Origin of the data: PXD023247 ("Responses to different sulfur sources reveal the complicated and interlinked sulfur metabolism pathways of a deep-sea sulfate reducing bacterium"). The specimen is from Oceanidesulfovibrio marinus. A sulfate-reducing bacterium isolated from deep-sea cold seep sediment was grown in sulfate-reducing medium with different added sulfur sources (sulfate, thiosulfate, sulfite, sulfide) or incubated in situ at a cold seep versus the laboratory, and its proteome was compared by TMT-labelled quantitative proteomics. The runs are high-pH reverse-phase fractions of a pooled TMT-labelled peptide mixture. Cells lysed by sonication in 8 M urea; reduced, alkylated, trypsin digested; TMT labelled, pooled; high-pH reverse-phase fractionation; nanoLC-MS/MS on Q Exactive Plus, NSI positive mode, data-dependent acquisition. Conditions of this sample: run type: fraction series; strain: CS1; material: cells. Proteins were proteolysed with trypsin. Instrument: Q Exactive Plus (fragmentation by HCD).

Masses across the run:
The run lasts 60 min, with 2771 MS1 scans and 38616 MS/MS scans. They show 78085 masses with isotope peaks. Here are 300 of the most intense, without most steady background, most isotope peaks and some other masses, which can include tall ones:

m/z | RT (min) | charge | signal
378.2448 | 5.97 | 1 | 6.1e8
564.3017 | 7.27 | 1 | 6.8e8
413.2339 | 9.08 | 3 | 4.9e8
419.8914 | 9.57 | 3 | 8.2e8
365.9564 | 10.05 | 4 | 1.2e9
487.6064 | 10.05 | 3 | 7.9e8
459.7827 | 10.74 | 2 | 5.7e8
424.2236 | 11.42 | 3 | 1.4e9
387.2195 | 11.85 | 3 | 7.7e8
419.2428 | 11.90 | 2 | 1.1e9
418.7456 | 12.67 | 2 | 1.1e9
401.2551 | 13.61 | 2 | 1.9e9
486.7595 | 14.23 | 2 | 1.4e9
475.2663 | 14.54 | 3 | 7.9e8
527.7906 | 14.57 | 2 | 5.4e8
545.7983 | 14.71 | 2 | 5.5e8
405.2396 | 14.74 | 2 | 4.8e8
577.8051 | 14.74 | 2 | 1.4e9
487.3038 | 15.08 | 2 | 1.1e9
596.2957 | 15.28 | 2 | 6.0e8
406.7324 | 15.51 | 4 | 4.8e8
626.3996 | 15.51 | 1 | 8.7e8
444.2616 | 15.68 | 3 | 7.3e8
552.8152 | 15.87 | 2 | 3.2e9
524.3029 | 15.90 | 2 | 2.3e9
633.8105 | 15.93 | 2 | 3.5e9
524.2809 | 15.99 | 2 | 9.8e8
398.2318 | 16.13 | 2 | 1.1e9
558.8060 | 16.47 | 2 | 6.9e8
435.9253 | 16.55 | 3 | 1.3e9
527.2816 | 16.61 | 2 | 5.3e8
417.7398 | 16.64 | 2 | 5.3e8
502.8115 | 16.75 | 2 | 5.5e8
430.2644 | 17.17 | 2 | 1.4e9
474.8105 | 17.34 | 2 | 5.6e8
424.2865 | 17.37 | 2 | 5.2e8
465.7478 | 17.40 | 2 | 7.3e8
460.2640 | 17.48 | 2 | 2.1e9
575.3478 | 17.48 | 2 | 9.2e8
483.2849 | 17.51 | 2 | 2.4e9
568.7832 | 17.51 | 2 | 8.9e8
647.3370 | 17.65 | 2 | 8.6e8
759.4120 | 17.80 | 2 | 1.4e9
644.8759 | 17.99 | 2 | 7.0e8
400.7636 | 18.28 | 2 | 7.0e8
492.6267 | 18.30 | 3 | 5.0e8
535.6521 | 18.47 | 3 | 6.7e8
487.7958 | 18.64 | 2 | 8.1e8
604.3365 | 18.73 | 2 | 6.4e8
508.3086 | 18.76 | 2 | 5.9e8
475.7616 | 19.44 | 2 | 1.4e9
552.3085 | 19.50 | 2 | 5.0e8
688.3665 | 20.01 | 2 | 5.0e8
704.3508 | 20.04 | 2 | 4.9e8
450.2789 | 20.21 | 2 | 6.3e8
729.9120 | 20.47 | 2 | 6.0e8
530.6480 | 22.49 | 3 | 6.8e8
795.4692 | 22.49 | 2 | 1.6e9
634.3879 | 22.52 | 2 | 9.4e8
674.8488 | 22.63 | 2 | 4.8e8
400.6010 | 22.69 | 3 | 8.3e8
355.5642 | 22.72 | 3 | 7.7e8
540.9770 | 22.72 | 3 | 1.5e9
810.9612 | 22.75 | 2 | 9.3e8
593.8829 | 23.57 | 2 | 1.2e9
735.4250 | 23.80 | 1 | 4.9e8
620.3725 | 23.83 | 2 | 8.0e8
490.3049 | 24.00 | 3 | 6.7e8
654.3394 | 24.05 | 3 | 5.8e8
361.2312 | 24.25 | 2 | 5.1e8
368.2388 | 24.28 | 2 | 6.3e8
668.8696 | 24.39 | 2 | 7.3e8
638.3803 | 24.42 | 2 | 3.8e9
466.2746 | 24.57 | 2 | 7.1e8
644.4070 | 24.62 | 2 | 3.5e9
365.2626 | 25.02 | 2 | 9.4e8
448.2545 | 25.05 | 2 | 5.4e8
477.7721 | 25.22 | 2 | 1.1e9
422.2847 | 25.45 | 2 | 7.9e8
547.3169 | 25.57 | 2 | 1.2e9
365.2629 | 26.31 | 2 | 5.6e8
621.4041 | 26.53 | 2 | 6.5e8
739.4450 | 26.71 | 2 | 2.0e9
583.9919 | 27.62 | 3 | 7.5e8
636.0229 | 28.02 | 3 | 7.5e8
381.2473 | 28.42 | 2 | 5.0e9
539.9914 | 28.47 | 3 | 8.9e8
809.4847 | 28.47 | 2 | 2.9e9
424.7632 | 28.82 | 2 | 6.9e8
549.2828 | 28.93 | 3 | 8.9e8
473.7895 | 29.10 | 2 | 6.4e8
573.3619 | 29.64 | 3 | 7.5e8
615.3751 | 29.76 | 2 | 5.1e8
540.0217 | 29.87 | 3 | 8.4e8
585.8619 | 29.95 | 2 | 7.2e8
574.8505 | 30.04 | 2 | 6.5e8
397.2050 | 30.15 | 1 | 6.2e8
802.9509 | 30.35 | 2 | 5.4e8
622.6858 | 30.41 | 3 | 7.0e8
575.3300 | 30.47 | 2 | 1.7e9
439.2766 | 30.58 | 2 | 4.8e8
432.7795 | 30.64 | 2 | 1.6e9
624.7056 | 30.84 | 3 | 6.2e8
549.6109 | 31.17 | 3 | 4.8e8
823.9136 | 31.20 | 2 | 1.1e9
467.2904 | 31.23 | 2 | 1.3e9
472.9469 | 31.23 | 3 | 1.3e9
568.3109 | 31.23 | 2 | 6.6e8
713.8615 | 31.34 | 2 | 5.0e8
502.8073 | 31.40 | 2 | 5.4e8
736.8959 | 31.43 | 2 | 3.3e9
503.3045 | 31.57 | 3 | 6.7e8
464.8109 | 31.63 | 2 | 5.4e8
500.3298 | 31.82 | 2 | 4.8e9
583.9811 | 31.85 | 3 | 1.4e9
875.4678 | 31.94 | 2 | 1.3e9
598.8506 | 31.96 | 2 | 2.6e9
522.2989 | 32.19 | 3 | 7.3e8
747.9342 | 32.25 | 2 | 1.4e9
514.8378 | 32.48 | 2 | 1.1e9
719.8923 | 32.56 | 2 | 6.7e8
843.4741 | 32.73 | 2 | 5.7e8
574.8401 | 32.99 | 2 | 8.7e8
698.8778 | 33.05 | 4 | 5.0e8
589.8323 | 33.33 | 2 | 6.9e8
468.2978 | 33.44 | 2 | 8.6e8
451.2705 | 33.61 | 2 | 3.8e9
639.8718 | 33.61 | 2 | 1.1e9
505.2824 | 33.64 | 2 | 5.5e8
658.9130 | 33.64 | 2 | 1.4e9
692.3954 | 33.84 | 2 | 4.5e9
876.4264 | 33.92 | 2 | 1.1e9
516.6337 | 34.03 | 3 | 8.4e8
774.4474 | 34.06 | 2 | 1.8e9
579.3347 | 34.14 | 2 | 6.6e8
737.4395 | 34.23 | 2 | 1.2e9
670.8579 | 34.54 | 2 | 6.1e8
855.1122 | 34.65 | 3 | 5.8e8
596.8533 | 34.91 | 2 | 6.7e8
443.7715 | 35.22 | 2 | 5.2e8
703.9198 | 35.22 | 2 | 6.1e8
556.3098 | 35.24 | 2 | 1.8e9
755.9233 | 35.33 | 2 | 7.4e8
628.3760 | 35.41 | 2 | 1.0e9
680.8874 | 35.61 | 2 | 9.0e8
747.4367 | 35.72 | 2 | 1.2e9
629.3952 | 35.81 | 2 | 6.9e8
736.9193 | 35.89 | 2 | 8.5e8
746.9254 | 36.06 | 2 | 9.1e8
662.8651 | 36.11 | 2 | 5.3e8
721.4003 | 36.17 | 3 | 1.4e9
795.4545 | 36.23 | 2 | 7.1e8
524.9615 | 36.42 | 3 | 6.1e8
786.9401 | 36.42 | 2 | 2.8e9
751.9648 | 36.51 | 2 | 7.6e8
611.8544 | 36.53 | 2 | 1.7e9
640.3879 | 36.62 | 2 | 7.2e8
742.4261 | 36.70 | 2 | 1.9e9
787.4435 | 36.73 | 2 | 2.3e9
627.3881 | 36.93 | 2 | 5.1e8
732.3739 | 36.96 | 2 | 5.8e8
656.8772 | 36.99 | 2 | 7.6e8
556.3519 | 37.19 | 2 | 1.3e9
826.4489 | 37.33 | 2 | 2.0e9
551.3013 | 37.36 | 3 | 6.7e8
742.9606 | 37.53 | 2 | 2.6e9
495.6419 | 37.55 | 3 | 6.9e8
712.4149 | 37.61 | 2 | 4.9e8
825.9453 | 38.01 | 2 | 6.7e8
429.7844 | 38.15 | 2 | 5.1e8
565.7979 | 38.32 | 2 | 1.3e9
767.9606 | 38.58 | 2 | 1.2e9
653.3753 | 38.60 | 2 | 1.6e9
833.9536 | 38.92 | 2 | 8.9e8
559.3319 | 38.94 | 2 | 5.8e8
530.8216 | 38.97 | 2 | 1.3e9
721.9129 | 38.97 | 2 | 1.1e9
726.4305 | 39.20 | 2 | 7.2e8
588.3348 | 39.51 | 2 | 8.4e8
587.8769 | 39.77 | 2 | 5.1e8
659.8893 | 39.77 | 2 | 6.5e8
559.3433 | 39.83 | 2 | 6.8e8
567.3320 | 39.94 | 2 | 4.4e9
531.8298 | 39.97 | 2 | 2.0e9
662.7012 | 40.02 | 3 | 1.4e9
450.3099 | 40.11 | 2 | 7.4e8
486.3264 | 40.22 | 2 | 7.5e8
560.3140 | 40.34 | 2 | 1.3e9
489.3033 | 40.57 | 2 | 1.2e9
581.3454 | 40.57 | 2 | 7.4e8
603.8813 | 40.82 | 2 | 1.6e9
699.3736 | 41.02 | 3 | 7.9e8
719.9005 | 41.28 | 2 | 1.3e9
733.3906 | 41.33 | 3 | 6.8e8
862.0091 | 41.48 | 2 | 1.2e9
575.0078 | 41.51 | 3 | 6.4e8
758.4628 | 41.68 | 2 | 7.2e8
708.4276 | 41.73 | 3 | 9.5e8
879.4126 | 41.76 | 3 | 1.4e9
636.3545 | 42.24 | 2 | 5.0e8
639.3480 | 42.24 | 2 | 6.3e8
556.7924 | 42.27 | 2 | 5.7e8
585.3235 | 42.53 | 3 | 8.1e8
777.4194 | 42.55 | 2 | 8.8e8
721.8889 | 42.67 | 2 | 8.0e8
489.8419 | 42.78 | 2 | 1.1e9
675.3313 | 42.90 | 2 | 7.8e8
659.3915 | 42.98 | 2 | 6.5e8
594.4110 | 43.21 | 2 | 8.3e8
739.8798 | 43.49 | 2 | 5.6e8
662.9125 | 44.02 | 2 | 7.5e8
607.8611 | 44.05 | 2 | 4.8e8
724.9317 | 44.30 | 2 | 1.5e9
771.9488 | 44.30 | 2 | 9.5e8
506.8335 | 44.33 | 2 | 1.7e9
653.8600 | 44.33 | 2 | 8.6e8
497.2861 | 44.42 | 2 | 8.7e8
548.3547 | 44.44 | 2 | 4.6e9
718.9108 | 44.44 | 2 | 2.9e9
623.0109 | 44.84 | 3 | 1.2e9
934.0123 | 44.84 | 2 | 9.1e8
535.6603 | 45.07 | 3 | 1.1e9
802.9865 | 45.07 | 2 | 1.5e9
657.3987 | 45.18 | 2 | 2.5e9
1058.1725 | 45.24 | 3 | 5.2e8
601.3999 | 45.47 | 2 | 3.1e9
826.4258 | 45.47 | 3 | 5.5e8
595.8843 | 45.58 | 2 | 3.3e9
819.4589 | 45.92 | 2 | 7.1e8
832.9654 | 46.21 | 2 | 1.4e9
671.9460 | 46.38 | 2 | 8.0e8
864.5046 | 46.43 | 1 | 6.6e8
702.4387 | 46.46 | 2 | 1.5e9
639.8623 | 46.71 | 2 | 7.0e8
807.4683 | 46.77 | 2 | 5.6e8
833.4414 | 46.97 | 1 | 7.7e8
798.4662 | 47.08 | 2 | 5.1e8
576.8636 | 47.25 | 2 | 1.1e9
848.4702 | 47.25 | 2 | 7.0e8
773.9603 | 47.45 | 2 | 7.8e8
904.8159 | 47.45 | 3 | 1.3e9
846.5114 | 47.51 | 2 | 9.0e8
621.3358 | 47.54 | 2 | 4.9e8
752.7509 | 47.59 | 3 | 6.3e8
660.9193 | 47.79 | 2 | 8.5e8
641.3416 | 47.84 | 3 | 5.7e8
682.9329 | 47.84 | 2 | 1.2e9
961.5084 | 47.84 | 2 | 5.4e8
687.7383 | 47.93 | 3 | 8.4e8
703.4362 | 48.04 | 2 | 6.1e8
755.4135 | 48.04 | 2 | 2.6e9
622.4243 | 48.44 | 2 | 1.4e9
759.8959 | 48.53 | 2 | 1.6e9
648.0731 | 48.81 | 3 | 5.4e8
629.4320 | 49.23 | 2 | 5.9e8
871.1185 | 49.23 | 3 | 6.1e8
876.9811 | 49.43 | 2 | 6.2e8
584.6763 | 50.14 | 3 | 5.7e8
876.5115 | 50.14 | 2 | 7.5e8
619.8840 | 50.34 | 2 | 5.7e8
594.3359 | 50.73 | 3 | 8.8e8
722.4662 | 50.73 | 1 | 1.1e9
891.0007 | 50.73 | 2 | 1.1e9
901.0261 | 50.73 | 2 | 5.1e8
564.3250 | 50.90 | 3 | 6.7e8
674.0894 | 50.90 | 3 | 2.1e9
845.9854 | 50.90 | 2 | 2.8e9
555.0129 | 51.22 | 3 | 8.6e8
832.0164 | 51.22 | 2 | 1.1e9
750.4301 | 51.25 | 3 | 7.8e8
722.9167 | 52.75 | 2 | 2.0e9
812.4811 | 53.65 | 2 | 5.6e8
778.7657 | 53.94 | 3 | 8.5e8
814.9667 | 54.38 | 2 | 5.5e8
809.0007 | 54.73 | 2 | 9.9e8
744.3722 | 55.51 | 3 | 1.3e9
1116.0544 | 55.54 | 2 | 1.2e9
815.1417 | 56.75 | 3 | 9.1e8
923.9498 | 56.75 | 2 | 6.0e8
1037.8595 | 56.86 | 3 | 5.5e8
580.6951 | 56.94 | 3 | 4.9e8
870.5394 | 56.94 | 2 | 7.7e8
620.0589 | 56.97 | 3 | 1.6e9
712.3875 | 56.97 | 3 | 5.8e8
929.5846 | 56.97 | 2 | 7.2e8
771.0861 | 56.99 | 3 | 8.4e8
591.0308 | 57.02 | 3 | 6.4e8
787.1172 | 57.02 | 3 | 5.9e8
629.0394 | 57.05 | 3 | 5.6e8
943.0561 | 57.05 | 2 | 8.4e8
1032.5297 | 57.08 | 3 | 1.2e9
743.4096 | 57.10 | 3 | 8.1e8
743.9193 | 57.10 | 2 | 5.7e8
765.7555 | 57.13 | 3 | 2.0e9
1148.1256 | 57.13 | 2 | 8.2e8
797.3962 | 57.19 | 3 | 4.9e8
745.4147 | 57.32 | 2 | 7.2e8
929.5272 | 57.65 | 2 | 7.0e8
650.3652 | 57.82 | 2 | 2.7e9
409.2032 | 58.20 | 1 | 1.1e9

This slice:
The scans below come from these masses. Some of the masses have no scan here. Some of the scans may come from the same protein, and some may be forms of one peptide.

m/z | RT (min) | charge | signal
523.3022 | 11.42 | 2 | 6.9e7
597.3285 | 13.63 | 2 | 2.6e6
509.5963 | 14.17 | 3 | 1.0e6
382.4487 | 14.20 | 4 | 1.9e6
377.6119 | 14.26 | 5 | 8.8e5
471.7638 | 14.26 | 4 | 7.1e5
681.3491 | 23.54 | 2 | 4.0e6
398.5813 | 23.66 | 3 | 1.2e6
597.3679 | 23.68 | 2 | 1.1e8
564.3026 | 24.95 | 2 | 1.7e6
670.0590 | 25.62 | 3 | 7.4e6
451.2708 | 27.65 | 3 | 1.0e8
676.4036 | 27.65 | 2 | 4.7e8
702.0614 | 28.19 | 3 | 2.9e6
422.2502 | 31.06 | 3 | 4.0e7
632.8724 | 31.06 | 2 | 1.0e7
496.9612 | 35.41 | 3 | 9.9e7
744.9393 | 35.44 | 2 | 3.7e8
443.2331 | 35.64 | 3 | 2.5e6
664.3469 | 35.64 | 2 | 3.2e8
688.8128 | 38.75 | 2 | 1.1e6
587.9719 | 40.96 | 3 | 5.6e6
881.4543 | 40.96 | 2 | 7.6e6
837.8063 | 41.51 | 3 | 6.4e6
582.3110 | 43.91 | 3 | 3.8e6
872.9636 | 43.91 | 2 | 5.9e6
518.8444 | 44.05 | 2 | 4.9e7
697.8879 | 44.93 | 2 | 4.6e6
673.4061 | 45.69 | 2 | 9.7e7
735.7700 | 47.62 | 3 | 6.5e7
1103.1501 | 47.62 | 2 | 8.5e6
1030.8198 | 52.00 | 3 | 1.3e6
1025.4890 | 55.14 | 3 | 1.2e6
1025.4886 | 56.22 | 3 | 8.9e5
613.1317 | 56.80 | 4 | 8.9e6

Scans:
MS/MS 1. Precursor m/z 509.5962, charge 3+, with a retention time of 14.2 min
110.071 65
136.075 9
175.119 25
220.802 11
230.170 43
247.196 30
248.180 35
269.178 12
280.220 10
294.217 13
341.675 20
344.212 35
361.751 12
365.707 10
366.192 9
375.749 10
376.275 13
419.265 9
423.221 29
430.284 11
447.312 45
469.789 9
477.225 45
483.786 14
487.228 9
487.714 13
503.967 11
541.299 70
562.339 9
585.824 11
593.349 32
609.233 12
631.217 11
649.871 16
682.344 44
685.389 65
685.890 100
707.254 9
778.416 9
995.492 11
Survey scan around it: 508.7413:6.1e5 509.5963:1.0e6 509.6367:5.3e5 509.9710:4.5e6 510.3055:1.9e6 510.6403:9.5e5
Sequences that fit:
1. (tmt)-VTYHDPC(cam)HLR (prob. 99%)
Peaks accounted for:
110.071: immonium H
682.344: y5
230.170: tag ion
593.349: b3
423.221: b5(2+)
175.119: y1
341.675: y5(2+)
430.284: b2
365.707: b4(2+)
136.075: immonium Y

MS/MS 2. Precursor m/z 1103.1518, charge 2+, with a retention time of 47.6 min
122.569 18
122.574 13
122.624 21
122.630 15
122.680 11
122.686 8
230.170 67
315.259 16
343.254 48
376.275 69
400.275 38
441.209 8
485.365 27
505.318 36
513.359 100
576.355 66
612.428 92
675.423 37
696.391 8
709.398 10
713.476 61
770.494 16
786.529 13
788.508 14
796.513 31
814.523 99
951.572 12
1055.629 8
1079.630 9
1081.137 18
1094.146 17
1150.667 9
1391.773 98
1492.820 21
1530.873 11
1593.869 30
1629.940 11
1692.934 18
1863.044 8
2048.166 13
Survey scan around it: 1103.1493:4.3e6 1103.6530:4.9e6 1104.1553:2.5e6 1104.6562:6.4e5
Sequences that fit:
1. (tmt)-LGIVTTPGSAQYIVAEK(tmt) (prob. 99%)
Peaks accounted for:
513.359: b3
814.523: b6
1391.773: y11
612.428: b4
376.275: y1
230.170: tag ion
576.355: y3
713.476: b5
343.254: b1
400.275: b2
675.423: y4
505.318: y2
796.513: b6-H2O
1593.869: y13
485.365: a3
1492.820: y12
1692.934: y14
1094.146: prec-H2O(2+)
315.259: a1
770.494: y5-H2O
788.508: y5
786.529: a6
951.572: y6
1629.940: b14
1530.873: b13
1150.667: y8
1079.630: y7
696.391: y11(2+)
1055.629: b9
1863.044: y16
441.209: internal PGSAQ

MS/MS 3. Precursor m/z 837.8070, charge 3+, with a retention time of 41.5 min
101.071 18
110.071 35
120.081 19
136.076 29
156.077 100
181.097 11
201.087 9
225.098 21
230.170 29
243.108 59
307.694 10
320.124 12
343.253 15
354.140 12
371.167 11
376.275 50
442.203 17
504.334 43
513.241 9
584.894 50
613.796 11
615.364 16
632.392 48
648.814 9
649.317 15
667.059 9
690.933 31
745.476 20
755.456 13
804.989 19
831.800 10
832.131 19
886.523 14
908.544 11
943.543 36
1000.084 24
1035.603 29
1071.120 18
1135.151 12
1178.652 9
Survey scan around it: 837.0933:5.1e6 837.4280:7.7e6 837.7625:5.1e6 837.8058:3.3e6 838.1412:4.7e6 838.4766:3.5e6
Sequences that fit:
1. (tmt)-IIQQVK(tmt)PDEVYNLAAQSH (prob. 99%)
Peaks accounted for:
156.077: y1
243.108: y2
584.894: b6(2+)
943.543: b12(2+)
110.071: immonium H
690.933: b8(2+)
1035.603: b14(2+)
136.076: immonium Y
230.170: tag ion
1000.084: b13(2+)
225.098: y2-H2O
832.131: prec-NH3(3+)
804.989: b10(2+)
101.071: immonium Q
1071.120: b15(2+)
442.203: y4
343.253: b1
886.523: b11(2+)
755.456: b9(2+)
1135.151: b16(2+)
354.140: y3-NH3
371.167: y3
831.800: prec-H2O(3+)
513.241: y5

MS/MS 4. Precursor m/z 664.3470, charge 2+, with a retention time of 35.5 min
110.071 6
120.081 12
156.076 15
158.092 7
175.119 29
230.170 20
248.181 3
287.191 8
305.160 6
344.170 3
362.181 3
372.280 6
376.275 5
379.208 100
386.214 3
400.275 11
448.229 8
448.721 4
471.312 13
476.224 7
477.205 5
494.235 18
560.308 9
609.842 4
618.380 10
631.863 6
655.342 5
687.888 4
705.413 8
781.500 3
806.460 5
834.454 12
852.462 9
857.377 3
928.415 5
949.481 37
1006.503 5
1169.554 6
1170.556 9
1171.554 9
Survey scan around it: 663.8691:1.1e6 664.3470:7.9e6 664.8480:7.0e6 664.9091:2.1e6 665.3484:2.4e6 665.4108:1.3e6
Sequences that fit:
1. (tmt)-GLAFSEN(deam)GFR (prob. 99%)
Peaks accounted for:
379.208: y3
949.481: b7
175.119: y1
230.170: tag ion
494.235: y4
471.312: b3
120.081: immonium F
834.454: b6
400.275: b2
618.380: b4
287.191: b1
705.413: b5
158.092: y1-NH3
476.224: y4-H2O
372.280: a2
305.160: y2-NH3
1006.503: b8
655.342: prec-H2O(2+)
928.415: y8
806.460: a6
477.205: y4-NH3
362.181: y3-NH3
857.377: y7

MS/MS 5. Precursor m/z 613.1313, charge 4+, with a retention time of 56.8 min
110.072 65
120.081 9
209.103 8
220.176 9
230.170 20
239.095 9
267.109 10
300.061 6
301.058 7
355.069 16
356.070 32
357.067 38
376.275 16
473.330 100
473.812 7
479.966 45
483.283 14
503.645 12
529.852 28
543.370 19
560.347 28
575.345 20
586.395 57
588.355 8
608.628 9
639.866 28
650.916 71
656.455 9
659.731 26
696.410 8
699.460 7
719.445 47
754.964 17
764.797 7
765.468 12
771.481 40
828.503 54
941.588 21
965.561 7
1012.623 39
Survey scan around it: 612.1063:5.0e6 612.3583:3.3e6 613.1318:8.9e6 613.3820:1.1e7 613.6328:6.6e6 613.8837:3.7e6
Sequences that fit:
1. (tmt)-ISLLDGLAHEILK(tmt)DPK(tmt) (prob. 99%)
Peaks accounted for:
473.330: y2
650.916: y7(2+)
110.072: immonium H
586.395: y6(2+)
828.503: b6
719.445: y8(2+)
479.966: y8(3+)
771.481: b5
1012.623: b8
560.347: y11(3+)
529.852: y5(2+)
639.866: b10(2+)
659.731: b14(3+)
941.588: b7
230.170: tag ion
575.345: b9(2+)
543.370: b3
754.964: y9(2+)
376.275: y1
503.645: y9(3+)
267.109: internal HE
656.455: b4
608.628: prec-H2O(4+)
696.410: b11(2+)
209.103: internal AH
588.355: y3
699.460: internal ILK(tmt)D

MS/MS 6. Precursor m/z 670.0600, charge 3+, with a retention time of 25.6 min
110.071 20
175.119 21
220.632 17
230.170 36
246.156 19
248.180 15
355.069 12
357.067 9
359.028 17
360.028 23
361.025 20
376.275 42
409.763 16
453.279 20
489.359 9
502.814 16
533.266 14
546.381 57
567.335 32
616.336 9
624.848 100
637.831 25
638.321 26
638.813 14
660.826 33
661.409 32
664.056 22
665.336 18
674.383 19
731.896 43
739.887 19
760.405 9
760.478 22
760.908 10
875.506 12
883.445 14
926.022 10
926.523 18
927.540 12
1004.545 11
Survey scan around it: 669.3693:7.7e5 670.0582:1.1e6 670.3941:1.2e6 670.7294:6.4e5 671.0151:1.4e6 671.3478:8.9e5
Sequences that fit:
1. (tmt)-VRPVHSVEDVDGLK(tmt) (prob. 99%)
Peaks accounted for:
624.848: b9(2+)
546.381: y3
731.896: b11(2+)
376.275: y1
230.170: tag ion
661.409: y4
567.335: b8(2+)
760.478: y5
664.056: prec-H2O(3+)
453.279: b6(2+)
110.071: immonium H
674.383: b10(2+)
502.814: b7(2+)
409.763: b5(2+)
875.506: y6
1004.545: y7
760.908: b12(2+) M+1
489.359: y2
760.405: b12(2+)
616.336: b9-NH3(2+)

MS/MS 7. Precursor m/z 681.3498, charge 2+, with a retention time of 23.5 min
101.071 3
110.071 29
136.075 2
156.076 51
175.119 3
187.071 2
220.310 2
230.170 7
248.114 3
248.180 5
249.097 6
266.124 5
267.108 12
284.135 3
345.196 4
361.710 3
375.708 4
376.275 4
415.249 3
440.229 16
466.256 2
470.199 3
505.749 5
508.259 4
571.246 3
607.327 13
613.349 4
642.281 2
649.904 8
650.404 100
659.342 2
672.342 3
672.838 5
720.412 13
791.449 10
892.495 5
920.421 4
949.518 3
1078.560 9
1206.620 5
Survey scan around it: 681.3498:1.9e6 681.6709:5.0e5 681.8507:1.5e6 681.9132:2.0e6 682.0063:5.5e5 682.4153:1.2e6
Sequences that fit:
1. (tmt)-DYVIATGEQH (prob. 99%)
Peaks accounted for:
156.076: y1
110.071: immonium H
720.412: b4
607.327: b3
267.108: y2-NH3
791.449: b5
1078.560: b8
230.170: tag ion
672.838: prec-NH3(2+)
1206.620: b9
266.124: y2-H2O
892.495: b6
345.196: b1
508.259: b2
672.342: prec-H2O(2+)
284.135: y2
949.518: b7
101.071: immonium Q
470.199: y4
571.246: y5
187.071: internal GE
642.281: y6
136.075: immonium Y

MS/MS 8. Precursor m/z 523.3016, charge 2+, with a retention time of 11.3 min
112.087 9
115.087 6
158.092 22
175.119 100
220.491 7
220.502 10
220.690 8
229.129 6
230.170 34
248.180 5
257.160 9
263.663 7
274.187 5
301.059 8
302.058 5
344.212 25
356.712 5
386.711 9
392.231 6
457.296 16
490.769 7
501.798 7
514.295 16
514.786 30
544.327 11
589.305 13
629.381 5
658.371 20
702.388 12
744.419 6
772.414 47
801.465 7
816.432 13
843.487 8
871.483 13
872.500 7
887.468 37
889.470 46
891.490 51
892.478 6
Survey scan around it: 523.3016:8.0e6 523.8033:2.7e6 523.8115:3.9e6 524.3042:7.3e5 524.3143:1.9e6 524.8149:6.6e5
Sequences that fit:
1. (tmt)-NLSNNVR (prob. 99%)
Peaks accounted for:
175.119: y1
772.414: b5
230.170: tag ion
514.786: prec-NH3(2+)
344.212: b1
158.092: y1-NH3
658.371: b4
457.296: b2
514.295: prec-H2O(2+)
589.305: y5
871.483: b6
702.388: y6
544.327: b3
257.160: y2-NH3
112.087: immonium R-NH3
843.487: a6
744.419: a5
274.187: y2

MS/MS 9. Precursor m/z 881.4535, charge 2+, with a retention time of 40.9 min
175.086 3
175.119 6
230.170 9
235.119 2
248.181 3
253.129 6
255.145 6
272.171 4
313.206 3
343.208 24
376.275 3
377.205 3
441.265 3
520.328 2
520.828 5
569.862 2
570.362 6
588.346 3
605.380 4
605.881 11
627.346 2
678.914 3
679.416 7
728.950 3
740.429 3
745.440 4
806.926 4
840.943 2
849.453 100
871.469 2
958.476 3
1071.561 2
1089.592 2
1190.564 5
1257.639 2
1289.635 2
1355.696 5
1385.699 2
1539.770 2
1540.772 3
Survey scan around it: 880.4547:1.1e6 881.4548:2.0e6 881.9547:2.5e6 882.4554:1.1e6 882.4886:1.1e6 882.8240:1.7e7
Sequences that fit:
1. (tmt)-M(ox)QWLMLQQDAPR (prob. 99%)
Peaks accounted for:
849.453: prec-CH4SO(2+)
343.208: y3
230.170: tag ion
175.119: y1
255.145: y2-NH3
1355.696: b9-CH4SO
272.171: y2
441.265: b2-CH4SO
377.205: b1
740.429: b4-CH4SO
958.476: y8
1071.561: y9
871.469: b5-CH4SO
1385.699: y11
627.346: b3-CH4SO
1257.639: y10

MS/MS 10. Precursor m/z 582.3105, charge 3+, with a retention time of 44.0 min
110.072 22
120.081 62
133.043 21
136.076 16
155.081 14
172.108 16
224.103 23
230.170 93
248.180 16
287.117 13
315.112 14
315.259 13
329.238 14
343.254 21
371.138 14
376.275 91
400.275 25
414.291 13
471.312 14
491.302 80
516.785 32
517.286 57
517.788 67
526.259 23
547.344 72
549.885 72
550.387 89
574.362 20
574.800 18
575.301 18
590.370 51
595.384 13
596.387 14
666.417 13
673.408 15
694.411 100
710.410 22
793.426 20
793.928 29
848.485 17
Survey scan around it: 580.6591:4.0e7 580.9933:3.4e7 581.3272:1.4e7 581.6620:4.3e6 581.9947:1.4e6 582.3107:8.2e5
Sequences that fit:
1. (tmt)-VAFFPGC(cam)M(ox)VDK(tmt) (prob. 99%)
Peaks accounted for:
694.411: b4
230.170: tag ion
376.275: y1
491.302: y2
547.344: b3
120.081: immonium F
590.370: y3
400.275: b2
526.259: y7(2+)
133.043: immonium C(cam)
848.485: b6
673.408: y4-CH4SO
315.112: internal PGC(cam)
329.238: b1
666.417: a4

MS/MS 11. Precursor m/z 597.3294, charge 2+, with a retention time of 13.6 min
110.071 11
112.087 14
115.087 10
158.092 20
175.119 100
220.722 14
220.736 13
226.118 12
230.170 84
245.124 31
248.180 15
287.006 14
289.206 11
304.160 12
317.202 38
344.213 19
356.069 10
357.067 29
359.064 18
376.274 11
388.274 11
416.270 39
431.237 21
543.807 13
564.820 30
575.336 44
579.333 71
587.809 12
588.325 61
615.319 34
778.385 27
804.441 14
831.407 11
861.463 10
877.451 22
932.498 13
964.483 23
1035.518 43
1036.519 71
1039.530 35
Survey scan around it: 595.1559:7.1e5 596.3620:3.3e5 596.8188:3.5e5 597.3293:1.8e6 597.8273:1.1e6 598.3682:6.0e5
Sequences that fit:
1. (tmt)-SVYPQGASR (prob. 99%)
Peaks accounted for:
175.119: y1
230.170: tag ion
579.333: b3
588.325: prec-H2O(2+)
416.270: b2
317.202: b1
615.319: y6
245.124: y2-NH3
778.385: y7
877.451: y8
158.092: y1-NH3
112.087: immonium R-NH3
804.441: b5
932.498: b7
226.118: internal PQ
388.274: a2
289.206: a1
861.463: b6

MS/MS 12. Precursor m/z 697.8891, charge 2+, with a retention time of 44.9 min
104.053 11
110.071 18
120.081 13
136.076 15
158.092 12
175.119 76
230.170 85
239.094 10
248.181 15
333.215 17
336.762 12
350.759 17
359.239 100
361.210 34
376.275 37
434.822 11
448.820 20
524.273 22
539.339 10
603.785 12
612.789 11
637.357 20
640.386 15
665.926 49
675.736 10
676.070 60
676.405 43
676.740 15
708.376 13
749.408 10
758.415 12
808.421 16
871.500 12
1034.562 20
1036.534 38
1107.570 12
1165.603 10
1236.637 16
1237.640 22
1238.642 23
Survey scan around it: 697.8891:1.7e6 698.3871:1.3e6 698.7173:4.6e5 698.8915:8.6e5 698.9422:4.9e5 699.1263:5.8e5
Sequences that fit:
1. (tmt)-MYLGNLDALR (prob. 99%)
Peaks accounted for:
359.239: y3
230.170: tag ion
175.119: y1
1036.534: b7
361.210: b1
524.273: b2
1034.562: y9
637.357: b3
333.215: a1
808.421: b5
136.076: immonium Y
871.500: y8
758.415: y7
158.092: y1-NH3
1107.570: b8
104.053: immonium M

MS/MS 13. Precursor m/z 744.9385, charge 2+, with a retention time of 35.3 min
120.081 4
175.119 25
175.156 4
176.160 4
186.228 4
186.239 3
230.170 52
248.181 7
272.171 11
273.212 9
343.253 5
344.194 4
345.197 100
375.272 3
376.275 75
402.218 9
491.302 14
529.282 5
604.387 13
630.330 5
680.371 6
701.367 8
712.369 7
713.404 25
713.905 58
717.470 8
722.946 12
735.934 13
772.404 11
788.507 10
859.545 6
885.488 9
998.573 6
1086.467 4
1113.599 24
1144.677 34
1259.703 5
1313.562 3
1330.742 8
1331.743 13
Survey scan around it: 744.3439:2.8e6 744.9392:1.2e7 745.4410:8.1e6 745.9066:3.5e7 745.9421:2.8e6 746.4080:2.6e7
Sequences that fit:
1. (tmt)-DPSTAALLDK(tmt) (prob. 99%)
Peaks accounted for:
345.197: b1
376.275: y1
230.170: tag ion
1144.677: y9
1113.599: b9
491.302: y2
604.387: y3
735.934: prec-H2O(2+)
772.404: b6
788.507: y5
885.488: b7
701.367: b5
717.470: y4
998.573: b8
859.545: y6
529.282: b3
630.330: b4

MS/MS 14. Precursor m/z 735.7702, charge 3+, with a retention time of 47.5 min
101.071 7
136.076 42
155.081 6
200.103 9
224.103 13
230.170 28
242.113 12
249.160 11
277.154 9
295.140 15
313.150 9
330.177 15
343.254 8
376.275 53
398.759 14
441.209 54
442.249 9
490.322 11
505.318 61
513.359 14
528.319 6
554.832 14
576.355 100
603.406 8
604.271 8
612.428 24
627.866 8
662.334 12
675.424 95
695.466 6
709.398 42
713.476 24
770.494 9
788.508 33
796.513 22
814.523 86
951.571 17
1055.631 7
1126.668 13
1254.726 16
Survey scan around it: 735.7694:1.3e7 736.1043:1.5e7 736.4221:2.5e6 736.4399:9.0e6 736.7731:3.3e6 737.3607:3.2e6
Same neutral mass as scan 2, in a different charge state and at about the same time. Shared peaks include that scan's b6, b9, y1, y2, y3, y4, y5 and y6.
Sequences that fit:
1. (tmt)-LGIVTTPGSAQYIVAEK(tmt) (prob. 99%)
Peaks accounted for:
576.355: y3
675.424: y4
814.523: b6
505.318: y2
441.209: internal PGSAQ
376.275: y1
136.076: immonium Y
788.508: y5
230.170: tag ion
713.476: b5
612.428: b4
796.513: b6-H2O
951.571: y6
1254.726: b11
513.359: b3
1126.668: b10
224.103: internal PGS-H2O
242.113: internal PGS
249.160: internal YI-CO
313.150: internal PGSA
277.154: internal YI
200.103: internal AQ
770.494: y5-H2O
343.254: b1
604.271: internal PGSAQY
101.071: immonium Q
1055.631: b9
695.466: b5-H2O
155.081: internal PG

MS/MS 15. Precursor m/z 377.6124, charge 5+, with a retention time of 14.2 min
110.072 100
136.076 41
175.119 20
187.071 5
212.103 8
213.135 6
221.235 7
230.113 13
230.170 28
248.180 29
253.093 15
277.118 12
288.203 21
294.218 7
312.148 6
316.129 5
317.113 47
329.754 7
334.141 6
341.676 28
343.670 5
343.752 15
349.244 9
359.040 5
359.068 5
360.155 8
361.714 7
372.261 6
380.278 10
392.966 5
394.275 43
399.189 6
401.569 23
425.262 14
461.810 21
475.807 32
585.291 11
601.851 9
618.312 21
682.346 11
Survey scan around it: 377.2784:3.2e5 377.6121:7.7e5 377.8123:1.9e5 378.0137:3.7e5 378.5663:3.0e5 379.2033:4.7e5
Against scan 1, the neutral mass is about 357.26 Da heavier. Shared peaks include scan 1's y1, y5 and y5(2+). Shifted by that mass, divided by the ion's charge: scan 1's b5(2+) to 601.851 (b6(2+) here).
Sequences that fit:
1. (tmt)-K(tmt)VTYHDPC(cam)HLR (prob. 99%)
Peaks accounted for:
110.072: immonium H
394.275: b3(2+)
136.076: immonium Y
475.807: b4(2+)
230.170: tag ion
341.676: y5(2+)
401.569: b6(3+)
288.203: y2
175.119: y1
253.093: internal HD
343.752: b2(2+)
425.262: y3
682.346: y5
585.291: y4
601.851: b6(2+)
294.218: b1(2+)
399.189: y6(2+)
312.148: y7(3+)
213.135: y3(2+)

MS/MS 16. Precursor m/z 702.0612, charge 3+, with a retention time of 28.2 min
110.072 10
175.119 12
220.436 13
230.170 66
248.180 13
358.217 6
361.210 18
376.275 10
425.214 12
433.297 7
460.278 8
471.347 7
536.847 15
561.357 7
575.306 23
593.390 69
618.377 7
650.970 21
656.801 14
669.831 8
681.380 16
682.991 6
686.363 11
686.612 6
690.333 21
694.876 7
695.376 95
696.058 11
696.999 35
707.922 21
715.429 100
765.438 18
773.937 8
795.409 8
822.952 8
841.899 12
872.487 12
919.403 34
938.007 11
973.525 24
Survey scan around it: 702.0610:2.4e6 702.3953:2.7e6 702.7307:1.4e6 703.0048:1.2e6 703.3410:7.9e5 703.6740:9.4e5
Sequences that fit:
1. (tmt)-MVDDNDLK(tmt)PGGAGK(tmt) (prob. 99%)
Peaks accounted for:
715.429: y6
695.376: b8(2+)
593.390: y8(2+)
230.170: tag ion
919.403: b6
575.306: b3
690.333: b4
707.922: y10(2+)
361.210: b1
765.438: y11(2+)
536.847: y7(2+)
872.487: y13(2+)
696.058: prec-H2O(3+)
376.275: y1
822.952: y12(2+)
460.278: b2
433.297: y2
618.377: y5
471.347: internal LK(tmt)
561.357: y4
358.217: y6(2+)

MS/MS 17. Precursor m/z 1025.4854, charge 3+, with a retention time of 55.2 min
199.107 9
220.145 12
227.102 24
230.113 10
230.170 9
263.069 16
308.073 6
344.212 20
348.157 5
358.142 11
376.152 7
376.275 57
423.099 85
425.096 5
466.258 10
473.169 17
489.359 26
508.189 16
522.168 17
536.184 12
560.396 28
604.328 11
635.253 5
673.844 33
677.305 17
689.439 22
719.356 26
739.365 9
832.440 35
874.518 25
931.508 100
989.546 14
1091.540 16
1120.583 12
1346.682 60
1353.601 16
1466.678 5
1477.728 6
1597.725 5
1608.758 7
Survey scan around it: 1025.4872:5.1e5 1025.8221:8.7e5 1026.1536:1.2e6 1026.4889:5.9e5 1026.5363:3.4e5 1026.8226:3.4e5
Sequences that fit:
1. (tmt)-NPYDLVC(cam)M(ox)DIMMPEMDGQEALK(tmt) (prob. 99%)
Peaks accounted for:
931.508: b6
423.099: internal C(cam)M(ox)D
1346.682: y10
376.275: y1
832.440: b5
673.844: y10(2+)
560.396: y3
489.359: y2
719.356: b4
874.518: y6
227.102: internal PE
689.439: y4
344.212: b1
522.168: internal VC(cam)M(ox)D
473.169: internal PEMD
1091.540: b7
263.069: internal M(ox)D
1353.601: b9
989.546: y7
536.184: internal C(cam)M(ox)DI
1120.583: y8
604.328: b3
358.142: internal MPE
230.170: tag ion
739.365: y11(2+)
199.107: internal PE-CO
1608.758: y12
376.152: internal PYD
308.073: internal C(cam)M(ox)
1477.728: y11
1597.725: b11
1466.678: b10

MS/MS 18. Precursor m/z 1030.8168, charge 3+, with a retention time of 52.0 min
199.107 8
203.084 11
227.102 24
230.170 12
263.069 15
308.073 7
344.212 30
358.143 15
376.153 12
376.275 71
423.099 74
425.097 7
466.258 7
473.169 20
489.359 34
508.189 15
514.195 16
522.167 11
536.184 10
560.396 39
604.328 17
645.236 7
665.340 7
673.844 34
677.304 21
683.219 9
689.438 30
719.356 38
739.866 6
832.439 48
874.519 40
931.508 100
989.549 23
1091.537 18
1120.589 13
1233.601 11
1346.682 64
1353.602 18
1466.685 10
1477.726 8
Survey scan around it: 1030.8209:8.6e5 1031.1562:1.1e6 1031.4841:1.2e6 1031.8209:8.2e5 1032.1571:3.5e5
Relative to scan 17, the neutral mass is about 15.99 Da heavier. Shared peaks include scan 17's y3, y4, y6, y7, y8, y10, y10(2+) and y11.
Sequences that fit:
1. (tmt)-NPYDLVC(cam)M(ox)DIM(ox)MPEMDGQEALK(tmt) (prob. 80%)
2. (tmt)-NPYDLVC(cam)M(ox)DIMM(ox)PEMDGQEALK(tmt) (prob. 20%)
Fragments explained for the leading candidate:
931.508: b6
423.099: internal C(cam)M(ox)D
376.275: y1
1346.682: y10
832.439: b5
874.519: y6
560.396: y3
719.356: b4
673.844: y10(2+)
489.359: y2
689.438: y4
344.212: b1
227.102: internal PE
989.549: y7
473.169: internal PEMD
1353.602: b9
1091.537: b7
604.328: b3
358.143: internal MPE
263.069: internal M(ox)D
1120.589: y8
376.153: internal PYD
230.170: tag ion
522.167: internal VC(cam)M(ox)D
1466.685: b10
536.184: internal C(cam)M(ox)DI
1477.726: y11
199.107: internal PE-CO
308.073: internal C(cam)M(ox)

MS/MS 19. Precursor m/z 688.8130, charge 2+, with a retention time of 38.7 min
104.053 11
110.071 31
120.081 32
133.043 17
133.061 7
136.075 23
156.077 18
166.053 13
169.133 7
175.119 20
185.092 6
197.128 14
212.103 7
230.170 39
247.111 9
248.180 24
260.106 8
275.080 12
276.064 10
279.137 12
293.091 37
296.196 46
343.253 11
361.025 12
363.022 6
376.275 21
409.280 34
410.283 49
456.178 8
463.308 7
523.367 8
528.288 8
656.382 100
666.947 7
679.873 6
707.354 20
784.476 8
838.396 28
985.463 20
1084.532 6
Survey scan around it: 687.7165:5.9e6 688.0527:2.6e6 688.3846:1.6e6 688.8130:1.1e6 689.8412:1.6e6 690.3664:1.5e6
Sequences that fit:
1. (tmt)-EAYNMFVC(cam)N (prob. 99%)
Peaks accounted for:
230.170: tag ion
293.091: y2
120.081: immonium F
838.396: b5
136.075: immonium Y
707.354: b4
985.463: b6
133.043: immonium C(cam)
275.080: y2-H2O
104.053: immonium M
276.064: y2-NH3
133.061: y1
1084.532: b7

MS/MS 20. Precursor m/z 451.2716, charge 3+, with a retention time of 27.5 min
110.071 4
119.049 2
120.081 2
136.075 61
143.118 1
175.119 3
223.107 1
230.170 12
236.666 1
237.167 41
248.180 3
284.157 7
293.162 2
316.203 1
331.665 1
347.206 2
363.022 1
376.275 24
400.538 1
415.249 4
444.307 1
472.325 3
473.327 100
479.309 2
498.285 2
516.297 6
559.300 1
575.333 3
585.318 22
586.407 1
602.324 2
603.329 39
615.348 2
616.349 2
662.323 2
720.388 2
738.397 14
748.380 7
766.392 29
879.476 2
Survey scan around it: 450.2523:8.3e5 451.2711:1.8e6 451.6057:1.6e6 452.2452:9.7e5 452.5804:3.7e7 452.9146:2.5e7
Sequences that fit:
1. (tmt)-GGATSYIPK(tmt) (prob. 99%)
Peaks accounted for:
473.327: y2
136.075: immonium Y
237.167: y2(2+)
603.329: b5
766.392: b6
376.275: y1
585.318: b5-H2O
738.397: a6
230.170: tag ion
748.380: b6-H2O
516.297: b4
415.249: b3
575.333: a5
498.285: b4-H2O
879.476: b7
586.407: y3

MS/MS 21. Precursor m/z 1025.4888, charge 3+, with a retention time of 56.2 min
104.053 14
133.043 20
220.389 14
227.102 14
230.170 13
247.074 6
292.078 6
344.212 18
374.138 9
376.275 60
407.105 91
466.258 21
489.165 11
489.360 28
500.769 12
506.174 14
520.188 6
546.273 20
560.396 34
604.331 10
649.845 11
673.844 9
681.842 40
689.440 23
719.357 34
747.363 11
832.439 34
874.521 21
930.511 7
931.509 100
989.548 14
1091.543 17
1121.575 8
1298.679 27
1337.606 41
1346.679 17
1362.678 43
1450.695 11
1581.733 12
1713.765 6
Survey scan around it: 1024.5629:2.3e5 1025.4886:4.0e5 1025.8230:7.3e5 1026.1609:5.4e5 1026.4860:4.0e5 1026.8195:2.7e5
Same precursor as scan 17. A modification may sit on another residue here, which would move the fragments between the two sites. The peaks in common include scan 17's b6, b7, y1, y2, y3, y4, y6 and y7.
Sequences that fit:
1. (tmt)-NPYDLVC(cam)MDIMMPEM(ox)DGQEALK(tmt) (prob. 80%)
2. (tmt)-NPYDLVC(cam)MDIMM(ox)PEMDGQEALK(tmt) (prob. 15%)
Fragments explained for the leading candidate:
931.509: b6
407.105: internal C(cam)MD
376.275: y1
1362.678: y10
1337.606: b9
681.842: y10(2+)
560.396: y3
719.357: b4
832.439: b5
489.360: y2
1298.679: y10-CH4SO
689.440: y4
874.521: y6
133.043: immonium C(cam)
344.212: b1
1091.543: b7
506.174: internal VC(cam)MD
989.548: y7
104.053: immonium M
227.102: internal PE
230.170: tag ion
1581.733: b11
1450.695: b10
489.165: internal PEM(ox)D
649.845: y10-CH4SO(2+)
747.363: y11(2+)
604.331: b3
374.138: internal PEM(ox)
247.074: internal MD
520.188: internal C(cam)MDI
292.078: internal C(cam)M

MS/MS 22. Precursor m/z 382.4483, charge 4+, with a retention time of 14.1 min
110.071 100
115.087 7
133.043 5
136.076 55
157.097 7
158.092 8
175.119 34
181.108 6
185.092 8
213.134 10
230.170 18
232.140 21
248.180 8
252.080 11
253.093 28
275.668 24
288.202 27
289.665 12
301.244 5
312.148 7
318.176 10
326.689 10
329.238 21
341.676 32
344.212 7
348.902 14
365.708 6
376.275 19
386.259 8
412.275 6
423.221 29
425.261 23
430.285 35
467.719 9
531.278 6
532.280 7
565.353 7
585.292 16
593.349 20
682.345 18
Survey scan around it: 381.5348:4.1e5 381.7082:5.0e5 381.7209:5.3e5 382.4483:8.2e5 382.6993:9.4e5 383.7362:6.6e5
The same neutral mass as scan 1, in a different charge state and at about the same time. The peaks in common include scan 1's b2, b3, b4(2+), b5(2+), y1, y5 and y5(2+).
Sequences that fit:
1. (tmt)-VTYHDPC(cam)HLR (prob. 99%)
Peaks accounted for:
110.071: immonium H
136.076: immonium Y
430.285: b2
175.119: y1
341.676: y5(2+)
423.221: b5(2+)
253.093: internal HD
288.202: y2
425.261: y3
329.238: b1
593.349: b3
682.345: y5
230.170: tag ion
585.292: y4
213.134: y3(2+)
467.719: y7(2+)
158.092: y1-NH3
312.148: y7(3+)
565.353: a3
365.708: b4(2+)
412.275: b2-H2O
301.244: a1
133.043: immonium C(cam)

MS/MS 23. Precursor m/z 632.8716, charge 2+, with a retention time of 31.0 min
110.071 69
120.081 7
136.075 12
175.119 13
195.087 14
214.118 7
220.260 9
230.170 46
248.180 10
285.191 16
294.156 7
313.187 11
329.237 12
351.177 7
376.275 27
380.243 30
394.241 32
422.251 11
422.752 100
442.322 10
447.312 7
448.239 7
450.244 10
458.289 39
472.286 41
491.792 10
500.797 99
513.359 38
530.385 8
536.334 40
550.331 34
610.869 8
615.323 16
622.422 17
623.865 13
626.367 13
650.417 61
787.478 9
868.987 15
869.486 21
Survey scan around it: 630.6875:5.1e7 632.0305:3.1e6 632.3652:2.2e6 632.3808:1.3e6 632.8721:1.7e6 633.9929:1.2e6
Sequences that fit:
1. (tmt)-VLAHHGVGVF (prob. 99%)
Peaks accounted for:
422.752: b6(2+)
500.797: b8(2+)
110.071: immonium H
650.417: b4
230.170: tag ion
472.286: b7(2+)
513.359: b3
550.331: b9(2+)
394.241: b5(2+)
622.422: a4
615.323: y6
195.087: internal HG
623.865: prec-H2O(2+)
329.237: b1
313.187: internal GVGV
442.322: b2
491.792: b8-H2O(2+)
787.478: b5
351.177: internal HGVG
214.118: internal GVG
120.081: immonium F
294.156: internal HGV

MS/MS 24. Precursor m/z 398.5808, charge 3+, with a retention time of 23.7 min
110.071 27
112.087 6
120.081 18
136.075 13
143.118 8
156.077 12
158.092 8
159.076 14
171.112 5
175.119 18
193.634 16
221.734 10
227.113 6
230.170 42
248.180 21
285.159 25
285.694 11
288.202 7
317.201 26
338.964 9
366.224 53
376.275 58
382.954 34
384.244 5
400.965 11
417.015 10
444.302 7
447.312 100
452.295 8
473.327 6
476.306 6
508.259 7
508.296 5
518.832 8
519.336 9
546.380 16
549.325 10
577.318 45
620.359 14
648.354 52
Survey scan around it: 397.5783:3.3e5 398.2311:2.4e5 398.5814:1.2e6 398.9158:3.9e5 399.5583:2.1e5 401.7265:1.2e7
Sequences that fit:
1. (tmt)-SPYAVAK(tmt) (prob. 95%)
Peaks accounted for:
447.312: y2
376.275: y1
648.354: b4
577.318: b3
230.170: tag ion
317.201: b1
546.380: y3
620.359: a4
136.075: immonium Y
549.325: a3
143.118: internal AV-CO
171.112: internal AV

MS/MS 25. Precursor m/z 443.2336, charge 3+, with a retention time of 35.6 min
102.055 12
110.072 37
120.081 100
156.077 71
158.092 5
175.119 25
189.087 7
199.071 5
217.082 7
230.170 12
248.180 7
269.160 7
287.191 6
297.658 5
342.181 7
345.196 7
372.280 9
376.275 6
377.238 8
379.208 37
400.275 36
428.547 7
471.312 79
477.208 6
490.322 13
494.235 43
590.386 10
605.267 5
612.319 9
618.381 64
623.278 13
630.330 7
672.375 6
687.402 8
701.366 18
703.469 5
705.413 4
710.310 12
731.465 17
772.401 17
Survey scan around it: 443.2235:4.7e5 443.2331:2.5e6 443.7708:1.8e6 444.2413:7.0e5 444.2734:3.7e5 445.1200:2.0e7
The same neutral mass as scan 4, at another charge and at about the same time. Shared peaks include scan 4's b1, b2, b3, b4, b5, y1, y3 and y4.
Sequences that fit:
1. (tmt)-GLAFSEN(deam)GFR (prob. 99%)
Peaks accounted for:
120.081: immonium F
471.312: b3
618.381: b4
494.235: y4
379.208: y3
400.275: b2
175.119: y1
623.278: y5
102.055: immonium E
710.310: y6
230.170: tag ion
590.386: a4
372.280: a2
687.402: b5-H2O
189.087: internal SE-CO
217.082: internal SE
477.208: y4-NH3
287.191: b1
199.071: internal SE-H2O
605.267: y5-H2O
158.092: y1-NH3
705.413: b5

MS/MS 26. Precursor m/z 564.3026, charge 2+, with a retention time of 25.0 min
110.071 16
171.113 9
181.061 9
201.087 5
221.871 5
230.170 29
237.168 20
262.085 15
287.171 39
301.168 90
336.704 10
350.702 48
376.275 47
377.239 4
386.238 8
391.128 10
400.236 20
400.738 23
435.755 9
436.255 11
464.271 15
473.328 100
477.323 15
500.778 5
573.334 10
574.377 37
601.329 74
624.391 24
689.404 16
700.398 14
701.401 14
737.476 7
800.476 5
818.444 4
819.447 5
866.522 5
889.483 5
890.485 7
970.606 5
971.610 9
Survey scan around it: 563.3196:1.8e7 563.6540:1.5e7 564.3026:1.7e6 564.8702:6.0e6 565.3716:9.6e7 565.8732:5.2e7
Sequences that fit:
1. NM(ox)ELFTK(tmt) (prob. 99%)
Peaks accounted for:
376.275: y1
230.170: tag ion
624.391: y3
262.085: b2
477.323: y2
391.128: b3
737.476: y4
866.522: y5

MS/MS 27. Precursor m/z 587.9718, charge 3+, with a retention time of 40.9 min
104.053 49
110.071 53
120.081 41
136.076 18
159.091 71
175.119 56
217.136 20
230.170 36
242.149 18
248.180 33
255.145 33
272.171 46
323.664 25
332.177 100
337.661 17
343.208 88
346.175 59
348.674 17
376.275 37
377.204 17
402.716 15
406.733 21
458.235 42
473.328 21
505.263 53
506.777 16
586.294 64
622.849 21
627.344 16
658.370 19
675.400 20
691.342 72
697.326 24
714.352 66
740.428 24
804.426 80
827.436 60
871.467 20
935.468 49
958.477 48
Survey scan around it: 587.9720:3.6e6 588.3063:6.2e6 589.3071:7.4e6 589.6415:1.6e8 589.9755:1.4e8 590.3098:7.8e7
Same neutral mass as scan 9, at another charge and at about the same time. Recurring here: scan 9's b1, y1, y2, y3 and y8.
Sequences that fit:
1. (tmt)-M(ox)QWLMLQQDAPR (prob. 99%)
Peaks accounted for:
343.208: y3
804.426: b4
691.342: b3
159.091: immonium W
714.352: y6
586.294: y5
827.436: y7
175.119: y1
505.263: b2
935.468: b5
104.053: immonium M
958.477: y8
272.171: y2
458.235: y4
230.170: tag ion
255.145: y2-NH3
740.428: b4-CH4SO
697.326: y6-NH3
871.467: b5-CH4SO
242.149: internal LQ
348.674: y6-H2O(2+)
377.204: b1
627.344: b3-CH4SO

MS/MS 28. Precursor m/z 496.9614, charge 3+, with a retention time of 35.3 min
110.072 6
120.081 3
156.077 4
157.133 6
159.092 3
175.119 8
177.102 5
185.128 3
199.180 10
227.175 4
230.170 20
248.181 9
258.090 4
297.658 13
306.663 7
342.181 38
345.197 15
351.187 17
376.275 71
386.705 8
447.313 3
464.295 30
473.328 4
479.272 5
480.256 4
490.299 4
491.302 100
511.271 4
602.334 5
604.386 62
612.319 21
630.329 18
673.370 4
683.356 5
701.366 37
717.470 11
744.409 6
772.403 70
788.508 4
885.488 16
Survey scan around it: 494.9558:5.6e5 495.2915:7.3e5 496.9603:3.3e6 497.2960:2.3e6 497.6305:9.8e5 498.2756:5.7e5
The same neutral mass as scan 13, in a different charge state and at about the same time. The peaks in common include that scan's b5, b6, b7, y1, y2, y3, y4 and y5.
Sequences that fit:
1. (tmt)-DPSTAALLDK(tmt) (prob. 99%)
Peaks accounted for:
491.302: y2
376.275: y1
772.403: b6
604.386: y3
701.366: b5
612.319: b4-H2O
230.170: tag ion
630.329: b4
885.488: b7
345.197: b1
717.470: y4
199.180: internal LL-CO
157.133: internal AL-CO
744.409: a6
602.334: a4
683.356: b5-H2O
673.370: a5
788.508: y5
227.175: internal LL
511.271: b3-H2O
185.128: internal AL

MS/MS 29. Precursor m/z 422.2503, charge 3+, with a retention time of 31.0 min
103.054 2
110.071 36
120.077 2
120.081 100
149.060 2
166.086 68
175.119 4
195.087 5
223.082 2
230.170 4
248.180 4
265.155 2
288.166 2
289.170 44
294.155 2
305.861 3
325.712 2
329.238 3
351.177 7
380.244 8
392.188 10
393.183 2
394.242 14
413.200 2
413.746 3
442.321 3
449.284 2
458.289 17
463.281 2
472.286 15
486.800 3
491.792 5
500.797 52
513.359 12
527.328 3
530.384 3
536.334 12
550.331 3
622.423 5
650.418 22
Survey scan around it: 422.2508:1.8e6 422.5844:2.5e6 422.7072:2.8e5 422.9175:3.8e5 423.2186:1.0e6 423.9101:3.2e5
The same neutral mass as scan 23, at another charge and at about the same time. The peaks in common include that scan's b1, b2, b3, b4, b5(2+), b7(2+), b8(2+) and b9(2+).
Sequences that fit:
1. (tmt)-VLAHHGVGVF (prob. 99%)
Peaks accounted for:
120.081: immonium F
166.086: y1
500.797: b8(2+)
110.071: immonium H
650.418: b4
472.286: b7(2+)
394.242: b5(2+)
513.359: b3
351.177: internal HGVG
195.087: internal HG
622.423: a4
491.792: b8-H2O(2+)
230.170: tag ion
442.321: b2
329.238: b1
413.746: b6-H2O(2+)
550.331: b9(2+)
325.712: b4(2+)
294.155: internal HGV
463.281: b7-H2O(2+)
265.155: y2

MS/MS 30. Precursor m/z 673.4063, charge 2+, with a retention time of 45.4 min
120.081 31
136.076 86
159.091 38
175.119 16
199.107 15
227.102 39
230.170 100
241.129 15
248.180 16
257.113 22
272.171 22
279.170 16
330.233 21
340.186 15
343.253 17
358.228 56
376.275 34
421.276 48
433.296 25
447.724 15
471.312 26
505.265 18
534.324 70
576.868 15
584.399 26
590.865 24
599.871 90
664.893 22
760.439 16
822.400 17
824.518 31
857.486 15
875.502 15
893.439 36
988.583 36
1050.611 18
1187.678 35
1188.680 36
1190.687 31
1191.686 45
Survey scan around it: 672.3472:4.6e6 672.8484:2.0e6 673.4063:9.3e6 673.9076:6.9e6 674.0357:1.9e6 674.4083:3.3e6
Sequences that fit:
1. (tmt)-QLLTRPELF (prob. 99%)
Peaks accounted for:
230.170: tag ion
534.324: b7(2+)
358.228: b1
421.276: b5(2+)
988.583: y8
824.518: b5-NH3
120.081: immonium F
584.399: b3
471.312: b2
590.865: b8(2+)
664.893: prec-NH3(2+)
330.233: a1
505.265: y4
1050.611: b7-NH3
279.170: y2
340.186: internal PEL
857.486: y7-H2O
875.502: y7

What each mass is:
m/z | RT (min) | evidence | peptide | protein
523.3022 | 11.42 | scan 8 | (tmt)-NLSNNVR | TRAP transporter substrate-binding protein (A0ABX6NJM5)
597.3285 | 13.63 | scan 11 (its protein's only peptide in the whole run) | (tmt)-SVYPQGASR | Dolichyl-diphosphooligosaccharide--protein glycosyltransferase (A0A6P1ZKD3) (rests on one peptide)
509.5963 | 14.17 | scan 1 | (tmt)-VTYHDPC(cam)HLR | Glycolate oxidase iron-sulfur subunit (A0A6P1ZFR7)
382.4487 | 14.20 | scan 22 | (tmt)-VTYHDPC(cam)HLR | Glycolate oxidase iron-sulfur subunit (A0A6P1ZFR7)
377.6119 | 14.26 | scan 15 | (tmt)-K(tmt)VTYHDPC(cam)HLR | Glycolate oxidase iron-sulfur subunit (A0A6P1ZFR7)
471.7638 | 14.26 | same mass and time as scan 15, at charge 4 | (tmt)-K(tmt)VTYHDPC(cam)HLR | Glycolate oxidase iron-sulfur subunit (A0A6P1ZFR7)
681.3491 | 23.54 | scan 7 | (tmt)-DYVIATGEQH | gmd
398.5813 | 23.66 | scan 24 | (tmt)-SPYAVAK(tmt) | gmd
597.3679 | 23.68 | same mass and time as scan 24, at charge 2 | (tmt)-SPYAVAK(tmt) | gmd
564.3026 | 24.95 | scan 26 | NM(ox)ELFTK(tmt) | TRAP transporter substrate-binding protein (A0ABX6NJM5)
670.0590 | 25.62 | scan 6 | (tmt)-VRPVHSVEDVDGLK(tmt) | TRAP transporter substrate-binding protein (A0ABX6NJM5)
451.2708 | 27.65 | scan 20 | (tmt)-GGATSYIPK(tmt) | Response regulator (A0A6P1ZPW9)
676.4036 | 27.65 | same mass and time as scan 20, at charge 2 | (tmt)-GGATSYIPK(tmt) | Response regulator (A0A6P1ZPW9)
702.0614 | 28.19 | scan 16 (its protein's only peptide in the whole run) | (tmt)-MVDDNDLK(tmt)PGGAGK(tmt) | Uncharacterized protein (A0A6P1ZC10) (rests on one peptide)
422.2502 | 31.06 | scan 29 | (tmt)-VLAHHGVGVF | Glycolate oxidase iron-sulfur subunit (A0A6P1ZFR7)
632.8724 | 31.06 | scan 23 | (tmt)-VLAHHGVGVF | Glycolate oxidase iron-sulfur subunit (A0A6P1ZFR7)
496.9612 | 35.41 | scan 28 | (tmt)-DPSTAALLDK(tmt) | TRAP transporter substrate-binding protein (A0ABX6NJM5)
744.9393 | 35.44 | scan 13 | (tmt)-DPSTAALLDK(tmt) | TRAP transporter substrate-binding protein (A0ABX6NJM5)
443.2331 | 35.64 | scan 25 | (tmt)-GLAFSEN(deam)GFR | TRAP transporter substrate-binding protein (A0ABX6NJM5)
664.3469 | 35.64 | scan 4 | (tmt)-GLAFSEN(deam)GFR | TRAP transporter substrate-binding protein (A0ABX6NJM5)
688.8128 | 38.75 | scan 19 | (tmt)-EAYNMFVC(cam)N | gmd
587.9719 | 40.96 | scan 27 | (tmt)-M(ox)QWLMLQQDAPR | gmd
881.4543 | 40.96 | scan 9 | (tmt)-M(ox)QWLMLQQDAPR | gmd
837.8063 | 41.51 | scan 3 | (tmt)-IIQQVK(tmt)PDEVYNLAAQSH | gmd
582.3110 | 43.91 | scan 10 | (tmt)-VAFFPGC(cam)M(ox)VDK(tmt) | Glycolate oxidase iron-sulfur subunit (A0A6P1ZFR7)
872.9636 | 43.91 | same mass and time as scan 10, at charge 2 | (tmt)-VAFFPGC(cam)M(ox)VDK(tmt) | Glycolate oxidase iron-sulfur subunit (A0A6P1ZFR7)
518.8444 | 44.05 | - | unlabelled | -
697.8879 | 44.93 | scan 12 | (tmt)-MYLGNLDALR | gmd
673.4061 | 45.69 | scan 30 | (tmt)-QLLTRPELF | Glycolate oxidase iron-sulfur subunit (A0A6P1ZFR7)
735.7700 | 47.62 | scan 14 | (tmt)-LGIVTTPGSAQYIVAEK(tmt) | TRAP transporter substrate-binding protein (A0ABX6NJM5)
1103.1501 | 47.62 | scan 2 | (tmt)-LGIVTTPGSAQYIVAEK(tmt) | TRAP transporter substrate-binding protein (A0ABX6NJM5)
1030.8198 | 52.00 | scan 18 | (tmt)-NPYDLVC(cam)M(ox)DIM(ox)MPEMDGQEALK(tmt) (site uncertain) | Response regulator (A0A6P1ZPW9)
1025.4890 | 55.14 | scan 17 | (tmt)-NPYDLVC(cam)M(ox)DIMMPEMDGQEALK(tmt) | Response regulator (A0A6P1ZPW9)
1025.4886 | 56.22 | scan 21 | (tmt)-NPYDLVC(cam)MDIMMPEM(ox)DGQEALK(tmt) (site uncertain) | Response regulator (A0A6P1ZPW9)
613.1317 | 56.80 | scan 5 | (tmt)-ISLLDGLAHEILK(tmt)DPK(tmt) | Glycolate oxidase iron-sulfur subunit (A0A6P1ZFR7)

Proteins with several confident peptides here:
- Scans 1, 5, 10, 15, 22, 23, 29 and 30: 6 peptides of Glycolate oxidase iron-sulfur subunit (DQK91_10495, A0A6P1ZFR7). These scans cover residues 48-63, 115-123, 188-198, 210-219 and 317-327 of its 427 residues.
- Scans 2, 4, 6, 8, 13, 14, 25, 26 and 28: 6 peptides of TRAP transporter substrate-binding protein (E8L03_18850, A0ABX6NJM5). These scans cover residues 29-45, 138-166 and 305-321 of its 327 residues.
- Scans 3, 7, 9, 12, 19, 24 and 27: 6 peptides of GDP-mannose 4,6-dehydratase (gmd, A0A6P1ZKI0). These scans cover residues 74-91, 155-161, 173-181, 216-225 and 236-257 of its 362 residues.
- Scans 17, 18, 20 and 21: 2 peptides of Response regulator (DQK91_01115, A0A6P1ZPW9). These scans cover residues 47-68 and 106-114 of its 132 residues.